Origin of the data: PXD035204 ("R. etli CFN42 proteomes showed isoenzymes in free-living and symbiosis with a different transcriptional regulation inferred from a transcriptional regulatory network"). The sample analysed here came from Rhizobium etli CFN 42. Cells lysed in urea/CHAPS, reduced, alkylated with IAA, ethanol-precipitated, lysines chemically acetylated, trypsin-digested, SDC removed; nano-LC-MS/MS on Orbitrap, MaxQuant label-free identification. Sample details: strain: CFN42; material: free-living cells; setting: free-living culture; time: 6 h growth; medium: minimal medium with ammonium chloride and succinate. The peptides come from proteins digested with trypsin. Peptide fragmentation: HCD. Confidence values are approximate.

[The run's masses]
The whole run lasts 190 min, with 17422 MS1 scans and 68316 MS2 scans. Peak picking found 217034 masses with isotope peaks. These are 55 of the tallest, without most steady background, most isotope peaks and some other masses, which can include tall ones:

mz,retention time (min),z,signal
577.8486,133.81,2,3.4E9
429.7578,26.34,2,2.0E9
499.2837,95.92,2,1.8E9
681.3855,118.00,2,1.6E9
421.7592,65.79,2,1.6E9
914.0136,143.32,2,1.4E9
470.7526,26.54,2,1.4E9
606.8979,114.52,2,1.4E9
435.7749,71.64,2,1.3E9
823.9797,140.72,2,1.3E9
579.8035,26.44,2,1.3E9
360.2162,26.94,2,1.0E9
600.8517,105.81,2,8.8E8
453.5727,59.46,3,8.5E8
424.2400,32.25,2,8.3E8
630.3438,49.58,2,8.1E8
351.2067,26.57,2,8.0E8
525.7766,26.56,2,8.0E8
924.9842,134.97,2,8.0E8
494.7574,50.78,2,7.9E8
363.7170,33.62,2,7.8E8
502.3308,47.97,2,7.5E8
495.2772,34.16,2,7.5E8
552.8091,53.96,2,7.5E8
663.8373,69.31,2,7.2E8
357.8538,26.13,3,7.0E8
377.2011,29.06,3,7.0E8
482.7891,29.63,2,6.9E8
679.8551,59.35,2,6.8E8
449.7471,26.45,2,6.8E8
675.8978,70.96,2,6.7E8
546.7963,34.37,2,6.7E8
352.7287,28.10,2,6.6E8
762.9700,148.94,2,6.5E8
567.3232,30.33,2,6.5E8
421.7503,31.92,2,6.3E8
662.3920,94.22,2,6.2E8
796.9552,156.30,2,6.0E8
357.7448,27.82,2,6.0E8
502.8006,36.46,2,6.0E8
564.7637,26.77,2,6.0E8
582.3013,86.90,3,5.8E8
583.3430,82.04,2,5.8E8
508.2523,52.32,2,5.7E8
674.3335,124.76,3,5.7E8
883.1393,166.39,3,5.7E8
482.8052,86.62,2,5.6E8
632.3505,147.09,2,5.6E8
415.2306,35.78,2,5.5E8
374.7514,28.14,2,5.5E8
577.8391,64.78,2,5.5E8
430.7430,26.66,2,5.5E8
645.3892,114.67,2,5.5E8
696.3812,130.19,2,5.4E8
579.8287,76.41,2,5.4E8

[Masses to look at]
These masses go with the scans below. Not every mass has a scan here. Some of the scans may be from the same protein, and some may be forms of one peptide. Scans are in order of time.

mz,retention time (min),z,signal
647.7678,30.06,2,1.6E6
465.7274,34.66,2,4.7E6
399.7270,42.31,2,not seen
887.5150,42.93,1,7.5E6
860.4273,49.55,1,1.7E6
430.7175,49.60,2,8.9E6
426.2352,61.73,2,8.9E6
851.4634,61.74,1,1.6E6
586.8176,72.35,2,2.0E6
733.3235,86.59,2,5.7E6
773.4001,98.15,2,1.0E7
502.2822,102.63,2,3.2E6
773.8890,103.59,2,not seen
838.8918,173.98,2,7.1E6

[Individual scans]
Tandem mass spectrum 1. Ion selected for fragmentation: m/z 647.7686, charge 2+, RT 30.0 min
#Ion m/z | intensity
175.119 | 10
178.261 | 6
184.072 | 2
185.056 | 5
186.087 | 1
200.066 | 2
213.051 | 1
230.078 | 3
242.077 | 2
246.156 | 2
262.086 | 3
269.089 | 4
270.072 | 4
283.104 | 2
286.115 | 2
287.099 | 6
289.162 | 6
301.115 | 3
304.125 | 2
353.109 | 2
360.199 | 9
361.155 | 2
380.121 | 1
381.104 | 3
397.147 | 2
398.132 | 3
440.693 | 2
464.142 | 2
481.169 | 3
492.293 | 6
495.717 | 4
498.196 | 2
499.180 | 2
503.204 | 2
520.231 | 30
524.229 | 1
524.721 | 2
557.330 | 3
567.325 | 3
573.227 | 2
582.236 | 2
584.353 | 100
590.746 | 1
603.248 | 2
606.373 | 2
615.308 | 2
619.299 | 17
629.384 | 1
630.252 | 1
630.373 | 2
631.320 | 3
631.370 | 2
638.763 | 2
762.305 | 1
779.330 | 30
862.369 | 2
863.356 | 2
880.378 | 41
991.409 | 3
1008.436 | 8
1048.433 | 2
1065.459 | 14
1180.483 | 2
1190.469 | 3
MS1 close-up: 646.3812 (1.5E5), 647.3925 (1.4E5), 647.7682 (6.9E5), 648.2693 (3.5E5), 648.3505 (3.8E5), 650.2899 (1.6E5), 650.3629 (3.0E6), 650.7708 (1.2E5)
Top candidate: NN[Deamidated]GQTC[Carbamidomethyl]VC[Carbamidomethyl]ANR
Match probability: 0.99
Source protein: Succinate-semialdehyde dehydrogenase protein (gabDc, Q2K175)
Ion assignments: 880.38 y_7 | 779.33 y_6 | 520.23 y_4 | 619.30 y_5 | 1065.46 y_9 | 175.12 y_1 | 360.20 y_3 | 1008.44 y_8 | 289.16 y_2 | 287.10 b_3 | 270.07 b_3-NH3 | 269.09 b_3-H2O | 495.72 y_8-H2O++ | 230.08 b_2 | 991.41 y_8-NH3 | 398.13 b_4-NH3 | 301.12 internal N[Deamidated]GQ | 262.09 internal TC[Carbamidomethyl] | 524.72 y_9-NH3++ | 582.24 y_10-NH3++ | 498.20 b_5-H2O | 499.18 b_5-NH3 | 1048.43 y_9-NH3 | 503.20 y_4-NH3 | 361.16 internal TC[Carbamidomethyl]V | 863.36 y_7-NH3 | 862.37 y_7-H2O | 1180.48 y_10 | 638.76 precursor-H2O++ | 397.15 b_4-H2O | 440.69 y_7++ | 590.75 y_10++ | 186.09 internal GQ | 762.31 y_6-NH3 | 213.05 b_2-NH3 | 524.23 y_9-H2O++

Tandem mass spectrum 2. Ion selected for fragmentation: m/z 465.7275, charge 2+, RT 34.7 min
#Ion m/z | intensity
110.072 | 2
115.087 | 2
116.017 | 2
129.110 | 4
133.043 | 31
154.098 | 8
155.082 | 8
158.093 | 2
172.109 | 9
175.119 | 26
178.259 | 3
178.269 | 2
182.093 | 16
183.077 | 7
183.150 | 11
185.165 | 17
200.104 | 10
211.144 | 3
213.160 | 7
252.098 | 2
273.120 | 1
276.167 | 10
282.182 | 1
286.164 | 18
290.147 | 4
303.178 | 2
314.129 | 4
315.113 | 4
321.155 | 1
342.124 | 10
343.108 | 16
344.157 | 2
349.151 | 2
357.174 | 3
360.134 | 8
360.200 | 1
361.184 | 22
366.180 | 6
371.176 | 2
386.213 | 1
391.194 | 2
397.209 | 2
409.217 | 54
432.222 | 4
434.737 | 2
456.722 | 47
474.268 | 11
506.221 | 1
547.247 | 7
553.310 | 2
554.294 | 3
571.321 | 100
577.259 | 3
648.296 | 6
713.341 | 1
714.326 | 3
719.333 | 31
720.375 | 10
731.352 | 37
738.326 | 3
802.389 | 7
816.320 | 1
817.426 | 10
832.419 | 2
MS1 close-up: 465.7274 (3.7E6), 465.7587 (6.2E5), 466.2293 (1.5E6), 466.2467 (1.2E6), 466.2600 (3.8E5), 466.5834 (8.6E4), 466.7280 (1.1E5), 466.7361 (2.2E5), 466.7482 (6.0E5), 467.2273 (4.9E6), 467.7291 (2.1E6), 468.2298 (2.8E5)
Top candidate: QAC[Carbamidomethyl]PIADR
Match probability: 0.99
Source protein: Succinate-semialdehyde dehydrogenase protein (gabDc, Q2K175)
Ion assignments: 571.32 y_5 | 456.72 precursor-H2O++ | 731.35 y_6 | 133.04 immonium C(cam) | 175.12 y_1 | 361.18 y_3 | 286.16 y_5++ | 343.11 b_3-NH3 | 182.09 b_2-H2O | 474.27 y_4 | 183.15 internal PI-CO | 342.12 b_3-H2O | 200.10 b_2 | 172.11 a_2 | 360.13 b_3 | 802.39 y_7 | 183.08 b_2-NH3 | 366.18 y_6++ | 290.15 y_2 | 211.14 internal PI | 357.17 y_6-H2O++ | 554.29 y_5-NH3 | 738.33 b_7-H2O | 714.33 y_6-NH3 | 158.09 y_1-NH3 | 371.18 internal C[Carbamidomethyl]PI | 397.21 internal PIAD | 344.16 y_3-NH3 | 553.31 y_5-H2O | 713.34 y_6-H2O | 273.12 y_2-NH3 | 282.18 internal PIA

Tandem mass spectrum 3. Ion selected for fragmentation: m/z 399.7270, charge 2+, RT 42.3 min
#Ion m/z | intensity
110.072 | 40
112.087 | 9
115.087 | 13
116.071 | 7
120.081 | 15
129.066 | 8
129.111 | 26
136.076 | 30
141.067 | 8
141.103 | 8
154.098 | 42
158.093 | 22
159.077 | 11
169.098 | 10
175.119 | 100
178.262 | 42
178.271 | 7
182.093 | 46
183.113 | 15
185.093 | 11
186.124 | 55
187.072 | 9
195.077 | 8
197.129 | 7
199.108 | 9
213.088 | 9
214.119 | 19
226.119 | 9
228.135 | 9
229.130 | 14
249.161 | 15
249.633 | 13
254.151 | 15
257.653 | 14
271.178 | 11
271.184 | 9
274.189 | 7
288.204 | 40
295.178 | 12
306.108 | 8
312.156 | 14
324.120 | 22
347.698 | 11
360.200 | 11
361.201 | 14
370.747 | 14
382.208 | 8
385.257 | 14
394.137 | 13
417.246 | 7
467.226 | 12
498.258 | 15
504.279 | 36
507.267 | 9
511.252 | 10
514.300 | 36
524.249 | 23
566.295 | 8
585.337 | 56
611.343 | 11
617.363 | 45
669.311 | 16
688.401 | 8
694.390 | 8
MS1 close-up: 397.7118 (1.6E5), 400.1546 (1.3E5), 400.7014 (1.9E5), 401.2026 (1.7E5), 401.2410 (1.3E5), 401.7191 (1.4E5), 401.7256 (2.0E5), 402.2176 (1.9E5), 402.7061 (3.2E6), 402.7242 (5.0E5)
Top candidate: NVAPLQ[Deamidated]R
Match probability: 0.90
Not ruled out: NVAPQ[Deamidated]LR (0.05)
The peaks leave doubt about the order of one residue pair.
Source protein: Myo-inositol 2-dehydrogenase protein (thuBch, Q2K567)
Ion assignments for the leading candidate: 175.12 y_1 | 585.34 y_5 | 186.12 a_2 | 514.30 y_4 | 158.09 y_1-NH3 | 214.12 b_2 | 257.65 y_4++ | 112.09 immonium R-NH3 | 382.21 b_4 | 417.25 y_3

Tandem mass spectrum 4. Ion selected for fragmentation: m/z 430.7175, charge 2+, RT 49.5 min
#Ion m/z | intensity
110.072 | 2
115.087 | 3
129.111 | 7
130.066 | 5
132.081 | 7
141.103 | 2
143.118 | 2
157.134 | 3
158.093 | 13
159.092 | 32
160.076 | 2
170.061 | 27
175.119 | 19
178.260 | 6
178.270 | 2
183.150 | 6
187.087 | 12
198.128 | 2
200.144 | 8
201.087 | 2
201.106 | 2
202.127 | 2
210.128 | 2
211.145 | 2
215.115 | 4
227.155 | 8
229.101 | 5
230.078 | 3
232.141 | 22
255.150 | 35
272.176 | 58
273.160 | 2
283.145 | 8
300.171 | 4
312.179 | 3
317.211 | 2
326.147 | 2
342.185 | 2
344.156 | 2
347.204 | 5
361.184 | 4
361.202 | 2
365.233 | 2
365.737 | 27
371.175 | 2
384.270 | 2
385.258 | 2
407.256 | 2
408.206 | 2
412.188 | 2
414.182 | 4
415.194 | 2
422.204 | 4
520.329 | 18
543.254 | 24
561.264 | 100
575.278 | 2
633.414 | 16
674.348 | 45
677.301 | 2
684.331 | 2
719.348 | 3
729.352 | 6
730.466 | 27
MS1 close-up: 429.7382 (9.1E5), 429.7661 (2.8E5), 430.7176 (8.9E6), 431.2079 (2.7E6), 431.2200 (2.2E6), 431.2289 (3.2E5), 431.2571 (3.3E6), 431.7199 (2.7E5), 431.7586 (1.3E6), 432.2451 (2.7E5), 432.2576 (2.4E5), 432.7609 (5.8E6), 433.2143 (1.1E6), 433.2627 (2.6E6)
Top candidate: WIEAEGR
Match probability: 0.98
Source protein: Succinate-semialdehyde dehydrogenase protein (gabDc, Q2K175)
Ion assignments: 561.26 y_5 | 272.18 a_2 | 674.35 y_6 | 159.09 immonium W | 543.25 y_5-H2O | 232.14 y_2 | 175.12 y_1 | 158.09 y_1-NH3 | 300.17 b_2 | 361.18 y_3 | 422.20 precursor-NH3++ | 215.12 y_2-NH3 | 344.16 y_3-NH3 | 415.19 y_4-NH3 | 201.09 internal EA

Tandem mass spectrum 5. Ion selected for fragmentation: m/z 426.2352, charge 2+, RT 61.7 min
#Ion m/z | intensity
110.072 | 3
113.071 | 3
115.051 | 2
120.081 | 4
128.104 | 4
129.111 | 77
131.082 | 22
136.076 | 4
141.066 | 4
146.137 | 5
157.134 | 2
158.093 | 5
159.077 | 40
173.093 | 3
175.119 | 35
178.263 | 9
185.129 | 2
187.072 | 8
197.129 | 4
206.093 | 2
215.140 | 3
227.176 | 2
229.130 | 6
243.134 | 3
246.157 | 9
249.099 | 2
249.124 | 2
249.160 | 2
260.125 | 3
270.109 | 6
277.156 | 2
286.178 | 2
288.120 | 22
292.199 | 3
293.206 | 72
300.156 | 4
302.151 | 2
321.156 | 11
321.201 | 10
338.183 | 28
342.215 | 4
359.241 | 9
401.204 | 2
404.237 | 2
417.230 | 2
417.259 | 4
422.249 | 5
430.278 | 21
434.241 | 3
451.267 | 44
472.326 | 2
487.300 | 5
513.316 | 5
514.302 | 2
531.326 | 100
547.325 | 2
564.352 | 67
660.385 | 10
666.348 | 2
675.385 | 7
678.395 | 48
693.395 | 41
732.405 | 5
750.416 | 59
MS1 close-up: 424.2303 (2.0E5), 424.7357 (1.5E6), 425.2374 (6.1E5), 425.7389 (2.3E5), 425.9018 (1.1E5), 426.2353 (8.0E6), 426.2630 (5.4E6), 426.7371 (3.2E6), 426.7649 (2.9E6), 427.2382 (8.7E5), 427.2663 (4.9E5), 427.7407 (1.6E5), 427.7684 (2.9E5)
Top candidate: TGELLYR
Match probability: 0.99
Source protein: Succinate-semialdehyde dehydrogenase protein (gabDc, Q2K175)
Ion assignments: 564.35 y_4 | 750.42 y_6 | 451.27 y_3 | 693.40 y_5 | 159.08 b_2 | 175.12 y_1 | 338.18 y_2 | 131.08 a_2 | 288.12 b_3 | 321.16 y_2-NH3 | 187.07 internal GE | 675.39 y_5-H2O | 270.11 b_3-H2O | 158.09 y_1-NH3 | 732.41 y_6-H2O | 141.07 b_2-H2O | 300.16 internal GEL | 136.08 immonium Y | 434.24 y_3-NH3 | 260.13 a_3 | 243.13 internal EL | 215.14 internal EL-CO | 417.23 precursor-H2O++ | 547.33 y_4-NH3 | 401.20 b_4 | 249.16 internal LY-CO | 277.16 internal LY | 227.18 internal LL

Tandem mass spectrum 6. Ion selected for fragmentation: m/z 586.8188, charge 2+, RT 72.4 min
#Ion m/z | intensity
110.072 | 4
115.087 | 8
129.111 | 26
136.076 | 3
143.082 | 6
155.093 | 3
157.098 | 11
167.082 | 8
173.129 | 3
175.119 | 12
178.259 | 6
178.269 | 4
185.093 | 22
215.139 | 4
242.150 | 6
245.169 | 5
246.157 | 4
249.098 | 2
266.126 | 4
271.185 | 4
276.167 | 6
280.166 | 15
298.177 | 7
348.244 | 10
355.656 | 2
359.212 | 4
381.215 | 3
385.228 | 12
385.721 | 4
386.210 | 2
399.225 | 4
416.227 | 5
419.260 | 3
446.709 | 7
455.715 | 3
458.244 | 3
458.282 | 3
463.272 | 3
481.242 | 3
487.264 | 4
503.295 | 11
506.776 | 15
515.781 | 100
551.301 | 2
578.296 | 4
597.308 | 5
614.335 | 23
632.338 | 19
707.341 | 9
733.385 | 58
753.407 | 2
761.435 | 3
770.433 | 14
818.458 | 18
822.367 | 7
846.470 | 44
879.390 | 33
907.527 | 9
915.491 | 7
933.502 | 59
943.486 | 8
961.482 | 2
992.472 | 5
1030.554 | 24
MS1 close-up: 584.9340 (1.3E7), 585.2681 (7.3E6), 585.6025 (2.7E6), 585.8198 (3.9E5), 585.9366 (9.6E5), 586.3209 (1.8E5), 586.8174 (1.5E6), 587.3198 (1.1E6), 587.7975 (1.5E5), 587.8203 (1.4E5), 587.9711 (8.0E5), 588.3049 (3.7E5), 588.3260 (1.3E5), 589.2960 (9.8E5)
Top candidate: AAPSLTENITR
Match probability: 0.99
Source protein: ABC transporter, permease protein (Involved in lysophospholipase L1 biosynthesis) (RHE_CH03939, Q2K3A2)
Ion assignments: 515.78 y_9++ | 933.50 y_8 | 733.39 y_6 | 846.47 y_7 | 1030.55 y_9 | 185.09 internal PS | 632.34 y_5 | 280.17 internal PSL-H2O | 506.78 y_9-H2O++ | 175.12 y_1 | 503.30 y_4 | 157.10 internal PS-CO | 115.09 a_2 | 167.08 internal PS-H2O | 915.49 y_8-H2O | 298.18 internal PSL | 143.08 b_2 | 276.17 y_2 | 399.23 internal PSLT | 215.14 internal LT | 551.30 y_10++

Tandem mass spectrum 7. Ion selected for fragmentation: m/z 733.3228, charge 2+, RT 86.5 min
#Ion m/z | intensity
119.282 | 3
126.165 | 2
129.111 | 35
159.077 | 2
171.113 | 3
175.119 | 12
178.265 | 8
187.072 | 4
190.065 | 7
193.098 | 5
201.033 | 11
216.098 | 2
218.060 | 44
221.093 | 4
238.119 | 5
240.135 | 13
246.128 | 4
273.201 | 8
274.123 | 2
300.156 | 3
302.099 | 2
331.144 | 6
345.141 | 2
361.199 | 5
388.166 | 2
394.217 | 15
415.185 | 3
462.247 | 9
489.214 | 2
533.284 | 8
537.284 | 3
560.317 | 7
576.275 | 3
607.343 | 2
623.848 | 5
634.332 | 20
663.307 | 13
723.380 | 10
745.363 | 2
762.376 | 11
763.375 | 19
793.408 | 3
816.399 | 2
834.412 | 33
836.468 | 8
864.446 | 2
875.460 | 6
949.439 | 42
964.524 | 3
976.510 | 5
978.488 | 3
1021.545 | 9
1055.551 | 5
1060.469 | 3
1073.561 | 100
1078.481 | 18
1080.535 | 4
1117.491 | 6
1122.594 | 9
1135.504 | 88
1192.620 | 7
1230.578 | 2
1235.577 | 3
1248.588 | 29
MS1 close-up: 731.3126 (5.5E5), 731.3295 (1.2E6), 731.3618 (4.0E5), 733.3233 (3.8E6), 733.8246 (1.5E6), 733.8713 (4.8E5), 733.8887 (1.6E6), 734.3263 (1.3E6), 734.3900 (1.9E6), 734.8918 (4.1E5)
Top candidate: GC[Carbamidomethyl]LGEDAETATWR
Match probability: 0.99
Source protein: Myo-inositol 2-dehydrogenase protein (thuBch, Q2K567)
Ion assignments: 1135.50 y_10 | 218.06 b_2 | 949.44 y_8 | 834.41 y_7 | 1248.59 y_11 | 634.33 y_5 | 763.38 y_6 | 1078.48 y_9 | 175.12 y_1 | 462.25 y_3 | 533.28 y_4 | 190.07 a_2 | 331.14 b_3 | 1117.49 y_10-H2O | 361.20 y_2 | 187.07 internal GE | 246.13 internal C[Carbamidomethyl]L-CO | 171.11 internal LG | 415.19 internal LGED | 300.16 internal LGE | 1060.47 y_9-H2O | 302.10 internal GED | 274.12 internal C[Carbamidomethyl]L | 816.40 y_7-H2O | 388.17 b_4 | 1230.58 y_11-H2O | 159.08 internal GE-CO | 745.36 y_6-H2O

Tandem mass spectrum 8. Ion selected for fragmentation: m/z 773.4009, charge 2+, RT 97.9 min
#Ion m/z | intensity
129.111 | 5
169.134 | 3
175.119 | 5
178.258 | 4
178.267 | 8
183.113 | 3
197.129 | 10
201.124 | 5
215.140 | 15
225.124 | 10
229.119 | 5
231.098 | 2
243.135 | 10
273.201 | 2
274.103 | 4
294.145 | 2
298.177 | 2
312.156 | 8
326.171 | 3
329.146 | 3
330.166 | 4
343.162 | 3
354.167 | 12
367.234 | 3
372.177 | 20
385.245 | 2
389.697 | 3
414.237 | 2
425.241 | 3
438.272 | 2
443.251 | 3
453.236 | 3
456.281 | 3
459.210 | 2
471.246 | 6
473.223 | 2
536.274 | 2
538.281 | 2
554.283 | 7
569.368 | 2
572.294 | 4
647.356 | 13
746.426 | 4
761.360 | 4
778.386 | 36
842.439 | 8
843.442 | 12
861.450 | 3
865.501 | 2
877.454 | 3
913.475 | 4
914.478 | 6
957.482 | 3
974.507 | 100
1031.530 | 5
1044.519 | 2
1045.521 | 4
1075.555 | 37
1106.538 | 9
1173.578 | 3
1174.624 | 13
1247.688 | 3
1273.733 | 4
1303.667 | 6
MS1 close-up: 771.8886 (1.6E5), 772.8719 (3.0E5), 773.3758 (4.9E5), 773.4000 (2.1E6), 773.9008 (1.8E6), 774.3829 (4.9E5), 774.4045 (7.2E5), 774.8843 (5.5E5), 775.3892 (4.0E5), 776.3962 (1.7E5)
Top candidate: EIEVTPVPTNYQR
Match probability: 0.99
Source protein: Myo-inositol 2-dehydrogenase protein (thuBch, Q2K567)
Ion assignments: 974.51 y_8 | 1075.56 y_9 | 778.39 y_6 | 372.18 b_3 | 215.14 a_2 | 1174.62 y_10 | 354.17 b_3-H2O | 197.13 internal PV | 243.14 b_2 | 225.12 b_2-H2O | 312.16 internal EVT-H2O | 554.28 b_5-H2O | 471.25 b_4 | 1303.67 y_11 | 201.12 internal VT | 175.12 y_1 | 229.12 internal EV | 572.29 b_5 | 330.17 internal EVT | 761.36 y_6-NH3 | 389.70 y_6++ | 877.45 y_7 | 183.11 internal VT-H2O | 453.24 b_4-H2O | 169.13 internal PV-CO | 957.48 y_8-NH3 | 443.25 a_4 | 538.28 y_9++ | 298.18 internal VTP

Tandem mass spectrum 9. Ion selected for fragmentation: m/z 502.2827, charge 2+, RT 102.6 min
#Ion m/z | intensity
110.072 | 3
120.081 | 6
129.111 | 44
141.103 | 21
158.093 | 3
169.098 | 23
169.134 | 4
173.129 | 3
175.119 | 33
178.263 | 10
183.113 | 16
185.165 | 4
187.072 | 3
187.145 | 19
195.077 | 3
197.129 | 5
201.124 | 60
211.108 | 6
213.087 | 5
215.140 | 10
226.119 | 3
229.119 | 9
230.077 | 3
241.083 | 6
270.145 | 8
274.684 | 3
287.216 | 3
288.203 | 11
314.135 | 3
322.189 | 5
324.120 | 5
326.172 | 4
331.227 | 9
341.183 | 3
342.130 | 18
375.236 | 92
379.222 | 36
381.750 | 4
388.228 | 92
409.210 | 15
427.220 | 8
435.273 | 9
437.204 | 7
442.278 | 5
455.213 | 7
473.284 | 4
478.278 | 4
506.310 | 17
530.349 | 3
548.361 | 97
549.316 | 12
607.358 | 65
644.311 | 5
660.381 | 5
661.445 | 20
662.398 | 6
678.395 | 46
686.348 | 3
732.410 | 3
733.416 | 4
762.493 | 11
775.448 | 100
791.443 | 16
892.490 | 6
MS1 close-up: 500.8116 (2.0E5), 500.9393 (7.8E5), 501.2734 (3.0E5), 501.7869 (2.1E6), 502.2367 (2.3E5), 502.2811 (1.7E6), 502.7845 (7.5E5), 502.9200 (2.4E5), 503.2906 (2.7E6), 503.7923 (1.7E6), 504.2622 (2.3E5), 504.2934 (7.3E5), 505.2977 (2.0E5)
Top candidate: EVPATALFR
Match probability: 0.99
Source protein: ABC transporter, permease protein (Involved in lysophospholipase L1 biosynthesis) (RHE_CH03939, Q2K3A2)
Ion assignments: 775.45 y_7 | 388.23 y_7++ | 607.36 y_5 | 201.12 a_2 | 678.40 y_6 | 379.22 y_7-H2O++ | 175.12 y_1 | 169.10 internal PA | 141.10 internal PA-CO | 506.31 y_4 | 229.12 b_2 | 435.27 y_3 | 270.15 internal PAT | 120.08 immonium F | 211.11 b_2-H2O | 322.19 y_2 | 660.38 y_6-H2O | 197.13 internal VP | 169.13 internal VP-CO | 326.17 b_3 | 158.09 y_1-NH3 | 341.18 internal PATA

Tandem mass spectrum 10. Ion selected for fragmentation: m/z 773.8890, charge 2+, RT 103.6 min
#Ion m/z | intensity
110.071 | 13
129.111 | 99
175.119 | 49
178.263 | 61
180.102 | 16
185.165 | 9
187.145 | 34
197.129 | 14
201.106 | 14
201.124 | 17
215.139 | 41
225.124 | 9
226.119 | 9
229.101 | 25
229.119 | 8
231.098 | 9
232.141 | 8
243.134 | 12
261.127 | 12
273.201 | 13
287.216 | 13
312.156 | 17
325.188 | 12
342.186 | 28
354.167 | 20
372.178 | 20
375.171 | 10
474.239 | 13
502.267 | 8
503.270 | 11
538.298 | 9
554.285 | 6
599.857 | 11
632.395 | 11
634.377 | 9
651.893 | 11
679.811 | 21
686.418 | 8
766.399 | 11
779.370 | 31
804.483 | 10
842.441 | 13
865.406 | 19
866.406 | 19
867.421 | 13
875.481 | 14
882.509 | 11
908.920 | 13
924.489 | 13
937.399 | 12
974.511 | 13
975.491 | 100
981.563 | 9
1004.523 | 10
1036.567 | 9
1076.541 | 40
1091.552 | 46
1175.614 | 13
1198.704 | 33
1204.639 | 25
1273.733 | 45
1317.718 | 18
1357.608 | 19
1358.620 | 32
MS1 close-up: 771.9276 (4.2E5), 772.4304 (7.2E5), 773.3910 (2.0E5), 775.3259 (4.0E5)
Relative to scan 8, this peptide measures about 0.98 Da heavier. The peaks in common include scan 8's b_2, b_3 and y_1. Moved by the same mass: that scan's y_6 to 779.37, y_8 to 975.49, y_9 to 1076.54, y_10 to 1175.61.
Top candidate: EIEVTPVPTNYQ[Deamidated]R
Match probability: 0.60
Not ruled out: EIEVTPVPTN[Deamidated]YQR (0.35)
The site of the modification is ambiguous.
Source protein: Myo-inositol 2-dehydrogenase protein (thuBch, Q2K567)
Ion assignments for the leading candidate: 975.49 y_8 | 175.12 y_1 | 215.14 a_2 | 1076.54 y_9 | 779.37 y_6 | 354.17 b_3-H2O | 372.18 b_3 | 1175.61 y_10 | 243.13 b_2 | 225.12 b_2-H2O | 554.29 b_5-H2O

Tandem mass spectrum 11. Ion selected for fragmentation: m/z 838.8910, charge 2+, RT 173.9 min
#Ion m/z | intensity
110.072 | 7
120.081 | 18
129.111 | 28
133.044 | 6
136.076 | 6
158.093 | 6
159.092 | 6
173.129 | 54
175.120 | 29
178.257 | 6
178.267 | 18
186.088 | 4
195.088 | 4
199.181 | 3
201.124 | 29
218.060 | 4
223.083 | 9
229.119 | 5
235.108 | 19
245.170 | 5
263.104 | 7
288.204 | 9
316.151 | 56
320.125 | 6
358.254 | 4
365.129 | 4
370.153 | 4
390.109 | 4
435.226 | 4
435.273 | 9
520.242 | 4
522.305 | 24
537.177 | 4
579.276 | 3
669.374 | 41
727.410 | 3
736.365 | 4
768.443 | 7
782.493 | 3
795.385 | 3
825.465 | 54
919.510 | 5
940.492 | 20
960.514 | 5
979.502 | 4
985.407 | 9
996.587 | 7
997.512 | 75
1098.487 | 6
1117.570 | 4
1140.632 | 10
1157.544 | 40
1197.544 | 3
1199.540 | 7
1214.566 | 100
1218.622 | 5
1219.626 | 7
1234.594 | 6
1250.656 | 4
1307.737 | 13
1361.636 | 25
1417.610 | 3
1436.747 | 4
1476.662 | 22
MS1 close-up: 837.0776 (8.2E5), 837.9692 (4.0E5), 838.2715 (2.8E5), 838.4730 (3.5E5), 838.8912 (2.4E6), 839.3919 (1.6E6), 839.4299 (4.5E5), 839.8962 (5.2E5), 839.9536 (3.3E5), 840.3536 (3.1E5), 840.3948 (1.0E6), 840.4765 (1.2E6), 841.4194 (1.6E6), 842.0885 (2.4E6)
Top candidate: SLDFGC[Carbamidomethyl]GDGVFSFIR
Match probability: 0.99
Source protein: Methyltransferase protein (RHE_CH01108, Q2KB71)
Ion assignments: 1214.57 y_11 | 997.51 y_9 | 316.15 b_3 | 173.13 a_2 | 825.47 y_7 | 669.37 y_5 | 1157.54 y_10 | 201.12 b_2 | 175.12 y_1 | 1361.64 y_12 | 522.31 y_4 | 1476.66 y_13 | 940.49 y_8 | 235.11 internal FS | 120.08 immonium F | 288.20 y_2 | 435.27 y_3 | 263.10 internal DF | 768.44 y_6 | 320.13 internal DFG | 158.09 y_1-NH3 | 133.04 immonium C(cam) | 229.12 internal LD | 390.11 internal GC[Carbamidomethyl]GD | 218.06 internal GC[Carbamidomethyl] | 520.24 b_5 | 979.50 y_9-H2O | 365.13 internal FGC[Carbamidomethyl] | 579.28 y_10++ | 1197.54 y_11-NH3

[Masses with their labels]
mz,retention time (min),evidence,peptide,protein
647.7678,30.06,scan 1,NN[Deamidated]GQTC[Carbamidomethyl]VC[Carbamidomethyl]ANR,gabDc
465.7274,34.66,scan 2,QAC[Carbamidomethyl]PIADR,gabDc
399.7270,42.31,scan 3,NVAPLQ[Deamidated]R,thuBch
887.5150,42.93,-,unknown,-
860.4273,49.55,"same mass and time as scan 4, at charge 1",WIEAEGR,gabDc
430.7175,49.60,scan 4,WIEAEGR,gabDc
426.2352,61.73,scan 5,TGELLYR,gabDc
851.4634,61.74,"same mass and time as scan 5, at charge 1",TGELLYR,gabDc
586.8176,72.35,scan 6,AAPSLTENITR,"ABC transporter, permease protein (Involved in lysophospholipase L1 biosynthesis) (Q2K3A2)"
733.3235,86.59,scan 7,GC[Carbamidomethyl]LGEDAETATWR,thuBch
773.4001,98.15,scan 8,EIEVTPVPTNYQR,thuBch
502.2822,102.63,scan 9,EVPATALFR,"ABC transporter, permease protein (Involved in lysophospholipase L1 biosynthesis) (Q2K3A2)"
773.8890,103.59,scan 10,EIEVTPVPTNYQ[Deamidated]R (site uncertain),thuBch
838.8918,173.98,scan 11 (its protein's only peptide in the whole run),SLDFGC[Carbamidomethyl]GDGVFSFIR,Methyltransferase protein (Q2KB71) (rests on one peptide)

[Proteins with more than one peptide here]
- Scans 1, 2, 4 and 5: 4 peptides of Succinate-semialdehyde dehydrogenase protein (gabDc, Q2K175). These scans cover residues 11-25, 237-243 and 284-294 of its 484 residues.
- Scans 3, 7, 8 and 10: 3 peptides of Myo-inositol 2-dehydrogenase protein (thuBch, Q2K567). These scans cover residues 124-130 and 282-307 of its 347 residues.
- Scans 6 and 9: 2 peptides of ABC transporter, permease protein (Involved in lysophospholipase L1 biosynthesis) (RHE_CH03939, Q2K3A2). These scans cover residues 249-259 and 382-390 of its 845 residues.